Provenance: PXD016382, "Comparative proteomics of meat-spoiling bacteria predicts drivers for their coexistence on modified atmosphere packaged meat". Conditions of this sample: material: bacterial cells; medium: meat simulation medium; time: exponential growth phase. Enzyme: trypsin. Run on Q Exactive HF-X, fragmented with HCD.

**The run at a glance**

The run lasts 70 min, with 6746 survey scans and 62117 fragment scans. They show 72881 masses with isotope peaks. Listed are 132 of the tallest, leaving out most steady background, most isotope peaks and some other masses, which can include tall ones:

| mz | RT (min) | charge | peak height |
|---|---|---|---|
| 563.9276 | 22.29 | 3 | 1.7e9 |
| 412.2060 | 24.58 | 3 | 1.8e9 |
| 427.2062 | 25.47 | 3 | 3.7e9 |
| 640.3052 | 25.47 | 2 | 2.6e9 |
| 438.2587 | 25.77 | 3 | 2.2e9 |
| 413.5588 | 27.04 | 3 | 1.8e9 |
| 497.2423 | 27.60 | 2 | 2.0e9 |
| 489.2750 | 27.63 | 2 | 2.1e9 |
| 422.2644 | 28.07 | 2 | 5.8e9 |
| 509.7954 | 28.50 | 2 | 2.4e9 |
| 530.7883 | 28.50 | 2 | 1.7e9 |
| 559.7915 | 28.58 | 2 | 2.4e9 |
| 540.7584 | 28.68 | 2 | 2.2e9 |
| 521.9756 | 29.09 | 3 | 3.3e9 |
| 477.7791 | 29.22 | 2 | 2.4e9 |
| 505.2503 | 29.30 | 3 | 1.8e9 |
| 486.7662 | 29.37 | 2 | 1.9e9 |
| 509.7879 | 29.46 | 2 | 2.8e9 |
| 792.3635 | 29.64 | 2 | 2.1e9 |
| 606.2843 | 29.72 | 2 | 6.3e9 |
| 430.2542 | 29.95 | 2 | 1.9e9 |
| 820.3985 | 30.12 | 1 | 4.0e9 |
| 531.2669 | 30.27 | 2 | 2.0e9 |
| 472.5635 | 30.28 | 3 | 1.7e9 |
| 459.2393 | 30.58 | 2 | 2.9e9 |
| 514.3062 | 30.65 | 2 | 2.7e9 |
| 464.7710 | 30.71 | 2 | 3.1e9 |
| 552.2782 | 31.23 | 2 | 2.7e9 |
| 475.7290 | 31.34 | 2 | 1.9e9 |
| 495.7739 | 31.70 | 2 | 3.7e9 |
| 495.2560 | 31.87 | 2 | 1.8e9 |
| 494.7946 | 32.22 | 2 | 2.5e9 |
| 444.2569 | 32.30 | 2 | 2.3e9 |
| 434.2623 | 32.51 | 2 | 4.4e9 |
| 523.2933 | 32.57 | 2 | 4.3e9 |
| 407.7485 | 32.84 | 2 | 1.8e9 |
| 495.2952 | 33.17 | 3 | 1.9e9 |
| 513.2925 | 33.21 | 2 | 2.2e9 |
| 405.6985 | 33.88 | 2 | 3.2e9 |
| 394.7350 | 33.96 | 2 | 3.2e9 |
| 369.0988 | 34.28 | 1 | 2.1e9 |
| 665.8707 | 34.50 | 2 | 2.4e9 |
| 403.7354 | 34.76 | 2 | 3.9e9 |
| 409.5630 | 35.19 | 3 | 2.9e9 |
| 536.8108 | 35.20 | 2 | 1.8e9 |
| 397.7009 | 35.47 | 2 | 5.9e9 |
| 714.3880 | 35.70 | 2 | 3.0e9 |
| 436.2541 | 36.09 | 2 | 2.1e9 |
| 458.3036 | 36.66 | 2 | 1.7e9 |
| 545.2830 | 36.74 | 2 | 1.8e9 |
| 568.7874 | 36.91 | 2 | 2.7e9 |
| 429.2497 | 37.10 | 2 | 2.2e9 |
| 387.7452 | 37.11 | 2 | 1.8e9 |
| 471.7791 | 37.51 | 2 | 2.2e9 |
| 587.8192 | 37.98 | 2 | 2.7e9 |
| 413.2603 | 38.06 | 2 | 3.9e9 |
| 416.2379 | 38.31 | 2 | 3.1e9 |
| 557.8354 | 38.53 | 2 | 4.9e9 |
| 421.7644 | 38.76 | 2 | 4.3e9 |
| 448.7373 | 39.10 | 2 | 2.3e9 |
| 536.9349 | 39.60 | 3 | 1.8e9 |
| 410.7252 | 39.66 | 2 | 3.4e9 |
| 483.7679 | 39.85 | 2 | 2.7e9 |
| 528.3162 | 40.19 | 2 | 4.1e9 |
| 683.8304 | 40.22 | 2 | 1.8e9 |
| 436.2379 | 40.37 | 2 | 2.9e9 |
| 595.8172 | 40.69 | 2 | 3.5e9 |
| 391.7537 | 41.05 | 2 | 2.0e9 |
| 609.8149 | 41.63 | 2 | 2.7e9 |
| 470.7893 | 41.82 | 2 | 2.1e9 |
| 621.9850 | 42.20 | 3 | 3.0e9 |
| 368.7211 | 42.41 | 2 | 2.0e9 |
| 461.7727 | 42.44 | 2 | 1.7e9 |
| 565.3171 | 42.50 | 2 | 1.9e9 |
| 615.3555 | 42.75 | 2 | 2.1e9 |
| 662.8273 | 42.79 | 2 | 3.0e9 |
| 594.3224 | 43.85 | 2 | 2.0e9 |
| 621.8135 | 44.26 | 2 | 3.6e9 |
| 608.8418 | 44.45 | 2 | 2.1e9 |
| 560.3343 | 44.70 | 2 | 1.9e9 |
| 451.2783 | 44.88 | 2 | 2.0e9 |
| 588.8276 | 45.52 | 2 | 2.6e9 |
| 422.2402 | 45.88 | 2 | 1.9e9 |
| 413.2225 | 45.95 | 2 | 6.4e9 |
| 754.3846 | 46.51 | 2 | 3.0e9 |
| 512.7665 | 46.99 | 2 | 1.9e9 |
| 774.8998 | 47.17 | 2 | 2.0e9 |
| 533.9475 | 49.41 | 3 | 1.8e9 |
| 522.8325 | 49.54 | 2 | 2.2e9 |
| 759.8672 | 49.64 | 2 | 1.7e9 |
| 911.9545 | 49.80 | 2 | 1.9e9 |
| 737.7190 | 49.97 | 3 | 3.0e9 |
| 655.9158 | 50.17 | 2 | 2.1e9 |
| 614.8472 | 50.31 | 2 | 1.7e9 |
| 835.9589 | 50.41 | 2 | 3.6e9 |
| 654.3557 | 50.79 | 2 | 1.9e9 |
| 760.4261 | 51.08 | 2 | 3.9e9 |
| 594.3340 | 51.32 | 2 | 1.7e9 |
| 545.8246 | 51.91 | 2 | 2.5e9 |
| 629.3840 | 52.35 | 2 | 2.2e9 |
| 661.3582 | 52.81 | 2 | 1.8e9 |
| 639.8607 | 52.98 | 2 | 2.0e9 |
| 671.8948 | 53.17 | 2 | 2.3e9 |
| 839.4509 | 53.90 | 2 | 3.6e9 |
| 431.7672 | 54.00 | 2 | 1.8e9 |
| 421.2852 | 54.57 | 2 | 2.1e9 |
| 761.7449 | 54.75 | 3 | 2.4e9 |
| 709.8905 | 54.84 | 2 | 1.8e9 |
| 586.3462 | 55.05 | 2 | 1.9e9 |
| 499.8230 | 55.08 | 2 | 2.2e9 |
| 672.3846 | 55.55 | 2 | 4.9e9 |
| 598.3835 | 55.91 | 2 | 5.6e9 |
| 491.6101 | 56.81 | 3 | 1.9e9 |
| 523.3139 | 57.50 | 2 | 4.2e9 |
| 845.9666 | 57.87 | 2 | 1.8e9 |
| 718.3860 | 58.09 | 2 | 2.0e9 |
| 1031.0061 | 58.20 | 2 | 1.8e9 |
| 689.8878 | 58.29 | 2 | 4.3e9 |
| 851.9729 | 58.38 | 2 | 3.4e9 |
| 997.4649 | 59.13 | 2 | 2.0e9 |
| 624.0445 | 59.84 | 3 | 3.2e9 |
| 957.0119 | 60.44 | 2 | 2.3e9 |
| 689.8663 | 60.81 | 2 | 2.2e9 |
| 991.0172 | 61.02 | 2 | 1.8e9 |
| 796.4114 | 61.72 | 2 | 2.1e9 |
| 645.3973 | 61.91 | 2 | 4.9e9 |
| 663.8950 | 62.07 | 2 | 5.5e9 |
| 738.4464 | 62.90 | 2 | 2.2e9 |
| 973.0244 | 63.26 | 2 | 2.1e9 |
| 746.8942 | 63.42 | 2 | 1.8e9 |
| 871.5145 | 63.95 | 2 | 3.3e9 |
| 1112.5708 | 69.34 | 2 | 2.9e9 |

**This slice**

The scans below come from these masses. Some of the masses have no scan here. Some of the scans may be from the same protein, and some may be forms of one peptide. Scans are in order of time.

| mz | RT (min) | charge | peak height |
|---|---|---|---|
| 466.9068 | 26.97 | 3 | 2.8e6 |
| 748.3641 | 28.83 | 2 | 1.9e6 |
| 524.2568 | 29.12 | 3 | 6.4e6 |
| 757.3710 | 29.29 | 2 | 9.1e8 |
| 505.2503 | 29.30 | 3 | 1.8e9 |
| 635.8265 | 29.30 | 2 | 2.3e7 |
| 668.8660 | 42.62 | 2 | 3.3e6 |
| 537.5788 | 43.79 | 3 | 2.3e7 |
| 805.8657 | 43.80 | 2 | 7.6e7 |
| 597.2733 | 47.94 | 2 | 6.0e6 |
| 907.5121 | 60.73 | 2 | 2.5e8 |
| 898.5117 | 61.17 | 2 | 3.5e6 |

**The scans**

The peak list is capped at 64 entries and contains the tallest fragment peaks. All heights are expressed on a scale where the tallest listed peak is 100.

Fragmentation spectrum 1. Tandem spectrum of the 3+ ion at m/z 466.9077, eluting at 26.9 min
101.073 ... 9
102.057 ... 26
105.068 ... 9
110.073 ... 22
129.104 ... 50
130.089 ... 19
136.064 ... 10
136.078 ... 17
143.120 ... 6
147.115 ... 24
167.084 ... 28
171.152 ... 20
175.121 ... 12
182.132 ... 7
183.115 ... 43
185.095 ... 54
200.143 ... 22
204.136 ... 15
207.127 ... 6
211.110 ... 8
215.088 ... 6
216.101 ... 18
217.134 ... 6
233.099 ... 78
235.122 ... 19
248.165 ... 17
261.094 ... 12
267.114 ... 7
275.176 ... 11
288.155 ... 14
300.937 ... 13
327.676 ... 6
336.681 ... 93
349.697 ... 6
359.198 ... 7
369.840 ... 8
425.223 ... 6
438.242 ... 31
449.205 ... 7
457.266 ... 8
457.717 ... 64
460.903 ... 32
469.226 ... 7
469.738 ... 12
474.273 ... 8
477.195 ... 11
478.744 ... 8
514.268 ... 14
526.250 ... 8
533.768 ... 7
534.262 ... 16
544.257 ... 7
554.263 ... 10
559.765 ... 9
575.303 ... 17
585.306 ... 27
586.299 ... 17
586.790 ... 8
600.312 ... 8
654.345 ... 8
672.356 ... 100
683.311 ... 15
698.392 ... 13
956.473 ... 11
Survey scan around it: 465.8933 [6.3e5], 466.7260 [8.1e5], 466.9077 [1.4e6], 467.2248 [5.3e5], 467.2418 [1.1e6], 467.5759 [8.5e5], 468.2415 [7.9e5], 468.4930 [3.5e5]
Possible identities:
1. QVSQEEIAHETK (confidence 99%)
From: Elongation factor Ts (tsf, A0A2R8A0E4)
Assigned peaks: 147.115 y1, 248.165 y2, 514.268 y4, 585.306 y5, 698.392 y6, 349.697 y6²⁺, 956.473 y8, 478.744 y8²⁺, 129.104 y1-H2O, 130.089 y1-NH3, 359.198 y3-H2O, 469.738 y8-H2O²⁺, 533.768 y9-H2O²⁺, 534.262 y9-NH3²⁺, 211.110 b2-NH3, 425.223 b4-H2O, 554.263 b5-H2O, 683.311 b6-H2O, 101.073 a1, 200.143 a2, 460.903 p-H2O³⁺, 102.057 Imm-E, 110.073 Imm-H

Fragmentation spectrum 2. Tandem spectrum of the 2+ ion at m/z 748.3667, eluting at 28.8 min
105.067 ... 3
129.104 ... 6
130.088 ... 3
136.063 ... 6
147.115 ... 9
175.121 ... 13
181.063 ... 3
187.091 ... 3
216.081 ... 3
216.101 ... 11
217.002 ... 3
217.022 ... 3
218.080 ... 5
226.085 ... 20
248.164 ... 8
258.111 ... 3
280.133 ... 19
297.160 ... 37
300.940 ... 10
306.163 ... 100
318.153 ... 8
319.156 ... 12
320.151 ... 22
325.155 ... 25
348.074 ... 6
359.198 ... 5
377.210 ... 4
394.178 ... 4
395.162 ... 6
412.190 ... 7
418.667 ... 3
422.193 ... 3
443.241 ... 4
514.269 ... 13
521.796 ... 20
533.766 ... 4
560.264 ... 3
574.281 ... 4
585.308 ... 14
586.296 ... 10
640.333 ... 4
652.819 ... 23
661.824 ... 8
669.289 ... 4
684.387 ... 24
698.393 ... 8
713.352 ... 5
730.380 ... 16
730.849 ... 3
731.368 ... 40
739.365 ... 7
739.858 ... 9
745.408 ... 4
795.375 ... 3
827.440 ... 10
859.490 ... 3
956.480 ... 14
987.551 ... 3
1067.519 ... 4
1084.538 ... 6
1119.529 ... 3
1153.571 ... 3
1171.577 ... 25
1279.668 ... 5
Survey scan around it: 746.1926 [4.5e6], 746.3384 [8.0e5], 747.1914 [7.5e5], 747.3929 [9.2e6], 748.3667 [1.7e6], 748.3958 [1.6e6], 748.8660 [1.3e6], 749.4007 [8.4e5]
Against scan 1, this peptide measures about 97.02 Da heavier. Recurring here: that scan's y1, y2, y4, y5, y6 and y8.
Possible identities:
1. D(-18.01)QVSQEEIAHETK (confidence 90%)
From: Elongation factor Ts (tsf, A0A2R8A0E4)
Assigned peaks: 147.115 y1, 248.164 y2, 377.210 y3, 514.269 y4, 585.308 y5, 698.393 y6, 827.440 y7, 956.480 y8, 1084.538 y9, 1171.577 y10, 586.296 y10²⁺, 226.085 b2, 325.155 b3, 412.190 b4, 669.289 b6, 1119.529 b10, 560.264 b10²⁺, 129.104 y1-H2O, 130.088 y1-NH3, 359.198 y3-H2O, 1067.519 y9-NH3, 533.766 y9-H2O²⁺, 1153.571 y10-H2O, 394.178 b4-H2O, 395.162 b4-NH3, 297.160 a3, 739.365 p-H2O²⁺, 739.858 p-NH3²⁺

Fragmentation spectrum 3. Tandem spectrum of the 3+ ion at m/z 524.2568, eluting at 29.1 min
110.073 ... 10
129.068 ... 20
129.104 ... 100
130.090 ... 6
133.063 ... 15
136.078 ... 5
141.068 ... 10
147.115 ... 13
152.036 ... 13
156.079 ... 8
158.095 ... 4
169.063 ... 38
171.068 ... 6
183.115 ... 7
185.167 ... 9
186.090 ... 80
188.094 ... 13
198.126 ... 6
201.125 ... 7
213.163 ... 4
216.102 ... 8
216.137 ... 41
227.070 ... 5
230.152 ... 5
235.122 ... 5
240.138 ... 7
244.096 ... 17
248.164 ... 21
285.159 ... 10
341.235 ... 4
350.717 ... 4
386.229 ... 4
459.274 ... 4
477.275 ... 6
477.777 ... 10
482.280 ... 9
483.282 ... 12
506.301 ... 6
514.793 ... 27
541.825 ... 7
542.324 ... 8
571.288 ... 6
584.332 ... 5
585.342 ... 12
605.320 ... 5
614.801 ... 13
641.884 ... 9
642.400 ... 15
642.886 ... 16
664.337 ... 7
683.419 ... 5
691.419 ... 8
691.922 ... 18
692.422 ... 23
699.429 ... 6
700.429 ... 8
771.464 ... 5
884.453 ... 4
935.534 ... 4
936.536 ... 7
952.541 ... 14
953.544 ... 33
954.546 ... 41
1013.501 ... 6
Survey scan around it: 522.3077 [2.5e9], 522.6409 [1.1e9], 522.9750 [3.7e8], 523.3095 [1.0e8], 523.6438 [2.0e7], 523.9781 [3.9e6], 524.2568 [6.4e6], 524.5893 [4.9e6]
Possible identities:
1. DQVSQEEIAH(+57.02)ETK (confidence 35%)
2. something unlisted (confidence 65%)
From: Elongation factor Ts (tsf, A0A2R8A0E4), if the peptide is right
Assigned peaks: 147.115 y1, 248.164 y2, 571.288 y4, 884.453 y7, 1013.501 y8, 614.801 y10²⁺, 664.337 y11²⁺, 244.096 b2, 129.104 y1-H2O, 130.090 y1-NH3, 230.152 y2-H2O, 227.070 b2-NH3, 216.102 a2, 110.073 Imm-H

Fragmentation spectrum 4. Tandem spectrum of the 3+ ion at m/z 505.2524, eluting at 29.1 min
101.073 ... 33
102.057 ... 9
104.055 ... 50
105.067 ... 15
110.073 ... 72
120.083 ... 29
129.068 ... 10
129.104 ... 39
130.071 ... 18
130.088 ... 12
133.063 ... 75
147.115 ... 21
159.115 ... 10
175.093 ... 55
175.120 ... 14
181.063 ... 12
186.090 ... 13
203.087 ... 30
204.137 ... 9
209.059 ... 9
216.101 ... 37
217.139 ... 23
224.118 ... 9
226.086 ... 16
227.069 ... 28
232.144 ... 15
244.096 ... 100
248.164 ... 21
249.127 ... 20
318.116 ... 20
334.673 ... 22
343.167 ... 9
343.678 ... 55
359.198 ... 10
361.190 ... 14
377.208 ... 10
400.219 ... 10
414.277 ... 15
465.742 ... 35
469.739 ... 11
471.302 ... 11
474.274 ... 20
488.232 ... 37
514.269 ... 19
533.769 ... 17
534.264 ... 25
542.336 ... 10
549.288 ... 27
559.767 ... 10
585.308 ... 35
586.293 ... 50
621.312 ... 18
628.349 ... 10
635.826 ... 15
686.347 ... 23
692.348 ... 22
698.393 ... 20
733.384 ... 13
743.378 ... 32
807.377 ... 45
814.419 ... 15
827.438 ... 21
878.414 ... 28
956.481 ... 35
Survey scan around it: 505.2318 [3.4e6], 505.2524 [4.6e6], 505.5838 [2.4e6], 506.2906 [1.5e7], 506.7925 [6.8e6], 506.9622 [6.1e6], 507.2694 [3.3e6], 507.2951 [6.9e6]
Relative to scan 2, the neutral mass is about 18.02 Da heavier. Recurring here: scan 2's y2, y3, y4, y5, y6, y7, y8 and y10²⁺. Shifted by that mass: that scan's b2 to 244.096, b3 to 343.167.
Possible identities:
1. DQVSQEEIAHETK (confidence 90%)
From: Elongation factor Ts (tsf, A0A2R8A0E4)
Assigned peaks: 147.115 y1, 248.164 y2, 377.208 y3, 514.269 y4, 585.308 y5, 698.393 y6, 827.438 y7, 956.481 y8, 586.293 y10²⁺, 635.826 y11²⁺, 244.096 b2, 343.167 b3, 129.104 y1-H2O, 130.088 y1-NH3, 359.198 y3-H2O, 249.127 y4-NH3²⁺, 469.739 y8-H2O²⁺, 533.769 y9-H2O²⁺, 534.264 y9-NH3²⁺, 226.086 b2-H2O, 227.069 b2-NH3, 216.101 a2, 101.073 Imm-Q, 102.057 Imm-E, 110.073 Imm-H
Probably mixed in: MADAM(+15.99)IEGR [z=2] - 175.120 y1, 203.087 b2, 232.144 y2, 318.116 b3, 361.190 y3, 474.274 y4, 621.312 y5, 692.348 y6, 807.377 y7, 878.414 y8

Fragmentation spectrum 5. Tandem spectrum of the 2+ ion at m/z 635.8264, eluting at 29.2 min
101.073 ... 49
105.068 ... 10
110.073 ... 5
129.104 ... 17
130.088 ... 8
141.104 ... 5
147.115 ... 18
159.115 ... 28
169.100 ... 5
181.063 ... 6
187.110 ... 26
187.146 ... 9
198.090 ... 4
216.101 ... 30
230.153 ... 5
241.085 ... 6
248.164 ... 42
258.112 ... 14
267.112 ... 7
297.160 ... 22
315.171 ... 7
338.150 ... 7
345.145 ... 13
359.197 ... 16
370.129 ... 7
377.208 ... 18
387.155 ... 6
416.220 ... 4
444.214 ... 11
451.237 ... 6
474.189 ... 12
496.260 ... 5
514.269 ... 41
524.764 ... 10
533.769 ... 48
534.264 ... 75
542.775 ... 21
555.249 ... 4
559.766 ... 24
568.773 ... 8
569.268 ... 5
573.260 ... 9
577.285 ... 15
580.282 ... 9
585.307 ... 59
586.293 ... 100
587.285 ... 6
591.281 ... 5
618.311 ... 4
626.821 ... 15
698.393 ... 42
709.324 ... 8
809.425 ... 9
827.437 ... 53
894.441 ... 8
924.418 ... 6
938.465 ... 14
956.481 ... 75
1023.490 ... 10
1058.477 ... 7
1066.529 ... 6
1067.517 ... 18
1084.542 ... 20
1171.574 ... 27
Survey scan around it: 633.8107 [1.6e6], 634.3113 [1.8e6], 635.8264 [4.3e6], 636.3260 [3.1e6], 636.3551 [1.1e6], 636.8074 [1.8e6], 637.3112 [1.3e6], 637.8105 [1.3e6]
Compared with scan 1, this peptide measures about 128.06 Da lighter. The peaks in common include scan 1's y1, y2, y4, y5, y6 and y8.
Possible identities:
1. VSQEEIAHETK (confidence 99%)
From: Elongation factor Ts (tsf, A0A2R8A0E4)
Assigned peaks: 147.115 y1, 248.164 y2, 377.208 y3, 514.269 y4, 585.307 y5, 698.393 y6, 827.437 y7, 956.481 y8, 1084.542 y9, 542.775 y9²⁺, 1171.574 y10, 586.293 y10²⁺, 187.110 b2, 315.171 b3, 444.214 b4, 573.260 b5, 894.441 b8, 1023.490 b9, 129.104 y1-H2O, 130.088 y1-NH3, 230.153 y2-H2O, 359.197 y3-H2O, 496.260 y4-H2O, 809.425 y7-H2O, 938.465 y8-H2O, 1066.529 y9-H2O, 1067.517 y9-NH3, 533.769 y9-H2O²⁺, 534.264 y9-NH3²⁺, 577.285 y10-H2O²⁺, 169.100 b2-H2O, 297.160 b3-H2O, 555.249 b5-H2O, 159.115 a2, 416.220 a4, 626.821 p-H2O²⁺, 198.090 internal SQ-H2O, 216.101 internal SQ, 258.112 internal QE, 267.112 internal HE, 338.150 internal AHE, 345.145 internal SQE, 387.155 internal QEE, 451.237 internal EIAH, 474.189 internal SQEE, 101.073 Imm-Q, 110.073 Imm-H

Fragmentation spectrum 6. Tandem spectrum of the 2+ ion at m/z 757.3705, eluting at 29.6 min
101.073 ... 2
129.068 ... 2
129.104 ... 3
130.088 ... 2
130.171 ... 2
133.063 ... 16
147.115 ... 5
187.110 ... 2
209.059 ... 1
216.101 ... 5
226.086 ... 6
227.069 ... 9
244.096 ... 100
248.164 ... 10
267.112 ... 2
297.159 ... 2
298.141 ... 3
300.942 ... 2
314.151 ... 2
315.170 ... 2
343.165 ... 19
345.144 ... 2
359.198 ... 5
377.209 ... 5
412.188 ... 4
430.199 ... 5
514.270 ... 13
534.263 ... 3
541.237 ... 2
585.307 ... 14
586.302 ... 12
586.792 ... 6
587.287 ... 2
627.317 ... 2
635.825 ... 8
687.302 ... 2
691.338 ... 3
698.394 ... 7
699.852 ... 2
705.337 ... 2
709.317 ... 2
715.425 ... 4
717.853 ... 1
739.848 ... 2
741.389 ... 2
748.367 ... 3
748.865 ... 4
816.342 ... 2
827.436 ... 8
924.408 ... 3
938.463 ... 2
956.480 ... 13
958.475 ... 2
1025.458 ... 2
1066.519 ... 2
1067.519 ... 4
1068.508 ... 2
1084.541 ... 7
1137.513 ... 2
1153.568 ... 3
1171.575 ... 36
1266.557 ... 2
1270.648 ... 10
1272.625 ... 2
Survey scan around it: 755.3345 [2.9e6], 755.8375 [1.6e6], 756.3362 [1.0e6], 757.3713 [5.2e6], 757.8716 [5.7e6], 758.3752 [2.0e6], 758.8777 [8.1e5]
Same neutral mass as scan 4, at another charge and at about the same time. Recurring here: that scan's y2, y3, y4, y5, y6, y7, y8 and y11²⁺.
Possible identities:
1. DQVSQEEIAHETK (confidence 99%)
From: Elongation factor Ts (tsf, A0A2R8A0E4)
Assigned peaks: 147.115 y1, 248.164 y2, 377.209 y3, 514.270 y4, 585.307 y5, 698.394 y6, 827.436 y7, 956.480 y8, 1084.541 y9, 1171.575 y10, 1270.648 y11, 635.825 y11²⁺, 699.852 y12²⁺, 244.096 b2, 343.165 b3, 430.199 b4, 687.302 b6, 816.342 b7, 129.104 y1-H2O, 130.088 y1-NH3, 359.198 y3-H2O, 938.463 y8-H2O, 1067.519 y9-NH3, 534.263 y9-NH3²⁺, 1153.568 y10-H2O, 627.317 y11-NH3²⁺, 691.338 y12-NH3²⁺, 226.086 b2-H2O, 227.069 b2-NH3, 412.188 b4-H2O, 541.237 b5-NH3, 216.101 a2, 315.170 a3, 748.367 p-H2O²⁺, 187.110 internal VS, 267.112 internal HE, 345.144 internal SQE, 101.073 Imm-Q, 748.865 p-H2O²⁺ 13C

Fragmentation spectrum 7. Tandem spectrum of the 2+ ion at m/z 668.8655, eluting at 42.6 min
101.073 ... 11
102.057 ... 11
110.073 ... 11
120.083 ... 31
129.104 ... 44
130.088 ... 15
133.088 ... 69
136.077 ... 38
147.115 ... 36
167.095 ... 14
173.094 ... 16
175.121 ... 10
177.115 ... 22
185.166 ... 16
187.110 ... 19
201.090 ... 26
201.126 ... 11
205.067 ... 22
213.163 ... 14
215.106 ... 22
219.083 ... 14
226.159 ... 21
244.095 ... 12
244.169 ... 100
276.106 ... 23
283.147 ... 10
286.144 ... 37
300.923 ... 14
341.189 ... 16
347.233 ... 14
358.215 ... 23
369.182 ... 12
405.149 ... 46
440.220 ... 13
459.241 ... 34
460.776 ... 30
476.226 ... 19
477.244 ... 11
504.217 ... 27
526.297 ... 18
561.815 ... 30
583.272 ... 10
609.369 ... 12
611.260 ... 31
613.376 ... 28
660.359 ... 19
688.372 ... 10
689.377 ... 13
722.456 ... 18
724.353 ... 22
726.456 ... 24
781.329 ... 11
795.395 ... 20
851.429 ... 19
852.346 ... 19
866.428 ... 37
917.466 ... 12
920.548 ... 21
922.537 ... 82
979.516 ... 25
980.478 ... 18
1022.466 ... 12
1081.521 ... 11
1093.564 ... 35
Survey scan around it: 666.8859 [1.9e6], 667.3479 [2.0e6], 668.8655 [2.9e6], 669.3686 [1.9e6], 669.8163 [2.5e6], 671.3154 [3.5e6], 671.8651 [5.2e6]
Possible identities:
1. DVAMH(+57.02)IAAINPK (confidence 75%)
2. something unlisted (confidence 25%)
From: Elongation factor Ts (tsf, A0A2R8A0E4), if the peptide is right
Assigned peaks: 147.115 y1, 244.169 y2, 358.215 y3, 613.376 y6, 726.456 y7, 920.548 y8, 460.776 y8²⁺, 526.297 y9²⁺, 561.815 y10²⁺, 215.106 b2, 286.144 b3, 724.353 b6, 795.395 b7, 866.428 b8, 979.516 b9, 1093.564 b10, 129.104 y1-H2O, 130.088 y1-NH3, 226.159 y2-H2O, 341.189 y3-NH3, 187.110 a2, 660.359 p-NH3²⁺, 110.073 Imm-H

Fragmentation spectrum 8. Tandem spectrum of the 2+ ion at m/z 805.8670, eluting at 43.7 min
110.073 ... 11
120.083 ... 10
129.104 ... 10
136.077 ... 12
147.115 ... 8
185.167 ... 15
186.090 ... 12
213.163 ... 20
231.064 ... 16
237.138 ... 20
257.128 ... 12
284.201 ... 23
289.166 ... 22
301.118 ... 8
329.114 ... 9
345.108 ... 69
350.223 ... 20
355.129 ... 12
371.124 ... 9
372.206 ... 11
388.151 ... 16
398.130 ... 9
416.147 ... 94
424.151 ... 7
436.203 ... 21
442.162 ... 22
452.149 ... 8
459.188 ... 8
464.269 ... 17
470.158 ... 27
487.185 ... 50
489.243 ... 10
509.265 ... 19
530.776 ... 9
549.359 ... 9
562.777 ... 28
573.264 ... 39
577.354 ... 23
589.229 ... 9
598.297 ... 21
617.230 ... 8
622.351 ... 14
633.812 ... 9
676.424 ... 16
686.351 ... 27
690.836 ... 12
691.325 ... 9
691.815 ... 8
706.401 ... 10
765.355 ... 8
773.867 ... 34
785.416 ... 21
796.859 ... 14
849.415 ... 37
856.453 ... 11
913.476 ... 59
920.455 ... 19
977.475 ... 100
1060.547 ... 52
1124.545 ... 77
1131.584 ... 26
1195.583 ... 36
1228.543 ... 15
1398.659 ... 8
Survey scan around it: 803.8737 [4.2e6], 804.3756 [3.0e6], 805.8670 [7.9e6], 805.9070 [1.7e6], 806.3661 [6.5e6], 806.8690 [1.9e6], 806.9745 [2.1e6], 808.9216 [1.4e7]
Possible identities:
1. DDNAAFGAYLHM(+15.99)GGR (confidence 99%)
From: Elongation factor Ts (tsf, A0A2R8A0E4)
Assigned peaks: 289.166 y3, 436.203 y4, 573.264 y5, 686.351 y6, 849.415 y7, 920.455 y8, 977.475 y9, 489.243 y9²⁺, 1124.545 y10, 562.777 y10²⁺, 1195.583 y11, 598.297 y11²⁺, 633.812 y12²⁺, 690.836 y13²⁺, 231.064 b2, 345.108 b3, 416.147 b4, 487.185 b5, 372.206 y4-CH4SO, 509.265 y5-CH4SO, 622.351 y6-CH4SO, 785.416 y7-CH4SO, 856.453 y8-CH4SO, 913.476 y9-CH4SO, 1060.547 y10-CH4SO, 530.776 y10-CH4SO²⁺, 1131.584 y11-CH4SO, 470.158 b5-NH3, 617.230 b6-NH3, 388.151 a4, 459.188 a5, 773.867 p-CH4SO²⁺, 796.859 p-H2O²⁺, 186.090 internal NA, 257.128 internal NAA, 301.118 internal DNA, 110.073 Imm-H, 120.083 Imm-F, 136.077 Imm-Y

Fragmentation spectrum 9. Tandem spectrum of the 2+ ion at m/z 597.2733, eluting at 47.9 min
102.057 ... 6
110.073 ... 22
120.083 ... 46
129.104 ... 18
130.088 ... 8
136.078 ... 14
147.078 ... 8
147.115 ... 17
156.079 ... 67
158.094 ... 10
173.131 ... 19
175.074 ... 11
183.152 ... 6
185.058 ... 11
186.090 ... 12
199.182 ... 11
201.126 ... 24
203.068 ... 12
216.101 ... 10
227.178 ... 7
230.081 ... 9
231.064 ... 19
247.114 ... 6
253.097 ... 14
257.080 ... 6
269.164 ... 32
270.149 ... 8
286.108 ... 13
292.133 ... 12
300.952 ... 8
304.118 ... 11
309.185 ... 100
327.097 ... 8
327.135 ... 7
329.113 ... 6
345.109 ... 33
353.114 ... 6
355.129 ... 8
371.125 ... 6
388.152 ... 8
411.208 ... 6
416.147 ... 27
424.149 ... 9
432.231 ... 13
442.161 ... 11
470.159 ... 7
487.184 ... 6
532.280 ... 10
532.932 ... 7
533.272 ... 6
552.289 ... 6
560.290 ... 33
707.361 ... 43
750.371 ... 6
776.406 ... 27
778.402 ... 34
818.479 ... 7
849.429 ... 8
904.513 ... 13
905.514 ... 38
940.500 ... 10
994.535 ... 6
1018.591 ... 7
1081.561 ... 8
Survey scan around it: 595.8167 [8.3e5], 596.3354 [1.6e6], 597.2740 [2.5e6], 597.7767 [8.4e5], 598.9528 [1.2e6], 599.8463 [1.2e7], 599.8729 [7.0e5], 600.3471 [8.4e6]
Relative to scan 8, this peptide measures about 417.19 Da lighter. Shared peaks include scan 8's b2, b3, b4 and b5. Moved by the same mass: that scan's y5 to 156.079 (y1 here), y6 to 269.164 (y2 here), y7 to 432.231 (y3 here), y9 to 560.290 (y5 here), y10 to 707.361 (y6 here).
Possible identities:
1. DDNAAFGAYLH (confidence 99%)
From: Elongation factor Ts (tsf, A0A2R8A0E4)
Assigned peaks: 156.079 y1, 269.164 y2, 432.231 y3, 560.290 y5, 707.361 y6, 778.402 y7, 849.429 y8, 231.064 b2, 345.109 b3, 416.147 b4, 487.184 b5, 327.097 b3-H2O, 470.159 b5-NH3, 203.068 a2, 388.152 a4, 158.094 internal NA-CO, 186.090 internal NA, 230.081 internal DN, 292.133 internal GAY, 110.073 Imm-H, 120.083 Imm-F, 136.078 Imm-Y

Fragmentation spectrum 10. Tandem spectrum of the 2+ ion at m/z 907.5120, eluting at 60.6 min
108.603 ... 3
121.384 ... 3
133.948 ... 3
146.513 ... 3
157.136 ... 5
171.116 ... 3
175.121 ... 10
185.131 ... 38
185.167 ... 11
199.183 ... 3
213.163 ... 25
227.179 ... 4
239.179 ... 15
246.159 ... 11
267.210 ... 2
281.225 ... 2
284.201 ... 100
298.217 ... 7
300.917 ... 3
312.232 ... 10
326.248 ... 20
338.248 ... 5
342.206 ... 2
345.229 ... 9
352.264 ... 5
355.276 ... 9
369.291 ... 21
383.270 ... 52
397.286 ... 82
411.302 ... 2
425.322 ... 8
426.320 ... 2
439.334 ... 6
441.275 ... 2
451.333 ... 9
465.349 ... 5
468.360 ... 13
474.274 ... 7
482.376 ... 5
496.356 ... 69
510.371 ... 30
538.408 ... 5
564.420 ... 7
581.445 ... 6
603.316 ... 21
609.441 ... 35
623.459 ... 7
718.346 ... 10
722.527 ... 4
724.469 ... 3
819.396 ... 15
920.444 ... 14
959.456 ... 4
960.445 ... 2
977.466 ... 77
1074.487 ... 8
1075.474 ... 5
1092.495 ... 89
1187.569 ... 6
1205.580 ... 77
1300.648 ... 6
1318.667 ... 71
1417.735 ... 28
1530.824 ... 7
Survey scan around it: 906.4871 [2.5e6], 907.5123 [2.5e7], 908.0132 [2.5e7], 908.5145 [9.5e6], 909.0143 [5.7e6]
Possible identities:
1. IAVLVLLDGTTDEEVAR (confidence 99%)
From: Elongation factor Ts (tsf, A0A2R8A0E4)
Assigned peaks: 175.121 y1, 246.159 y2, 345.229 y3, 474.274 y4, 603.316 y5, 718.346 y6, 819.396 y7, 920.444 y8, 977.466 y9, 1092.495 y10, 1205.580 y11, 1318.667 y12, 1417.735 y13, 1530.824 y14, 185.131 b2, 284.201 b3, 397.286 b4, 496.356 b5, 609.441 b6, 722.527 b7, 959.456 y9-H2O, 960.445 y9-NH3, 1074.487 y10-H2O, 1075.474 y10-NH3, 1187.569 y11-H2O, 1300.648 y12-H2O, 157.136 a2, 369.291 a4, 468.360 a5, 581.445 a6, 171.116 internal AV, 185.167 internal VL-CO, 199.183 internal LL-CO, 213.163 internal VL, 227.179 internal LL, 312.232 internal VLV, 326.248 internal LVL, 342.206 internal LLD, 383.270 internal AVLV, 439.334 internal LVLL, 441.275 internal VLLD

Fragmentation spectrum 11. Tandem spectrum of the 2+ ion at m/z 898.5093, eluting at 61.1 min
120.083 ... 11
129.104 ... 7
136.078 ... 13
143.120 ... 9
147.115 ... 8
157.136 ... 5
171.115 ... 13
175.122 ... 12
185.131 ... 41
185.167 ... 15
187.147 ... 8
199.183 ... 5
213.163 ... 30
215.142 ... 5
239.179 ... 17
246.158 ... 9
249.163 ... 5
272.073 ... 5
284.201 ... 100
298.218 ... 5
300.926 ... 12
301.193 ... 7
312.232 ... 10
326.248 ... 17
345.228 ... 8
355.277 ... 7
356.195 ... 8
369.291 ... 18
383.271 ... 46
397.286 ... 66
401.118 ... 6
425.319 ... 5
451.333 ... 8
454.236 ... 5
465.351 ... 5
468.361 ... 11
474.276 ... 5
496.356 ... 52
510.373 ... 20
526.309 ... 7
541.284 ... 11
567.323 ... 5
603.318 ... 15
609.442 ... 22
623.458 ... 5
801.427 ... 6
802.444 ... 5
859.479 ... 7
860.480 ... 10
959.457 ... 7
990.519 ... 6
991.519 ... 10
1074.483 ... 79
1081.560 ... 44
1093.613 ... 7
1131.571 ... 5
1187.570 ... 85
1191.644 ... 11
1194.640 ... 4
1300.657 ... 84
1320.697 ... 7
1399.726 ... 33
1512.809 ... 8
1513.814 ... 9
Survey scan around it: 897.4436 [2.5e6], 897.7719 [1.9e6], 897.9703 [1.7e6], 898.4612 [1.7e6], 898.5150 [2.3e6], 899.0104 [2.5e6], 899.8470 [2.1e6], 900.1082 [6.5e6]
Possible identities:
1. IAVLVLLDGTTD(-18.01)EEVAR (confidence 25%)
2. IAVLVLLDGT(-18.01)TDEEVAR (confidence 25%)
3. IAVLVLLDGTT(-18.01)DEEVAR (confidence 25%)
4. IAVLVLLD(-18.01)GTTDEEVAR (confidence 10%)
Localization is not certain.
From: Elongation factor Ts (tsf, A0A2R8A0E4)
Assigned peaks, assuming the first: 175.122 y1, 246.158 y2, 345.228 y3, 474.276 y4, 603.318 y5, 959.457 y9, 1074.483 y10, 1187.570 y11, 1300.657 y12, 1399.726 y13, 1512.809 y14, 185.131 b2, 284.201 b3, 397.286 b4, 496.356 b5, 609.442 b6, 157.136 a2, 369.291 a4, 468.361 a5, 143.120 internal AV-CO, 171.115 internal AV, 185.167 internal VL-CO, 213.163 internal VL, 312.232 internal VLV, 326.248 internal LVL, 383.271 internal AVLV, 425.319 internal VLVL, 1513.814 y14 13C

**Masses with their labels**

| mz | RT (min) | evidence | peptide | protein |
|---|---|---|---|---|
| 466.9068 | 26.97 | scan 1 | QVSQEEIAHETK | tsf |
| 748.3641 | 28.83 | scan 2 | D(-18.01)QVSQEEIAHETK | tsf |
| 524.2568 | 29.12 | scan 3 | DQVSQEEIAH(+57.02)ETK (only a guess) | tsf, if the peptide is right |
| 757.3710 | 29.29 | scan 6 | DQVSQEEIAHETK | tsf |
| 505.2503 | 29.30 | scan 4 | DQVSQEEIAHETK | tsf |
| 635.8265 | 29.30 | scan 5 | VSQEEIAHETK | tsf |
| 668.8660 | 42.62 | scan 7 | DVAMH(+57.02)IAAINPK (uncertain) | tsf, if the peptide is right |
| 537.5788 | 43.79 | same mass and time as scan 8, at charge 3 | DDNAAFGAYLHM(+15.99)GGR | tsf |
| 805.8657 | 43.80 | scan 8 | DDNAAFGAYLHM(+15.99)GGR | tsf |
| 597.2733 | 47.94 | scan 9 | DDNAAFGAYLH | tsf |
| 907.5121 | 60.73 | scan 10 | IAVLVLLDGTTDEEVAR | tsf |
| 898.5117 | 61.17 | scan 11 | IAVLVLLDGTTD(-18.01)EEVAR (site uncertain) | tsf |

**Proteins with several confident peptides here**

- Scans 1, 2, 4, 5, 6, 8, 9, 10 and 11: 6 peptides of Elongation factor Ts (tsf, A0A2R8A0E4). These scans cover residues 147-178 and 195-207 of its 293 residues. Scans 3 and 7 may belong here too.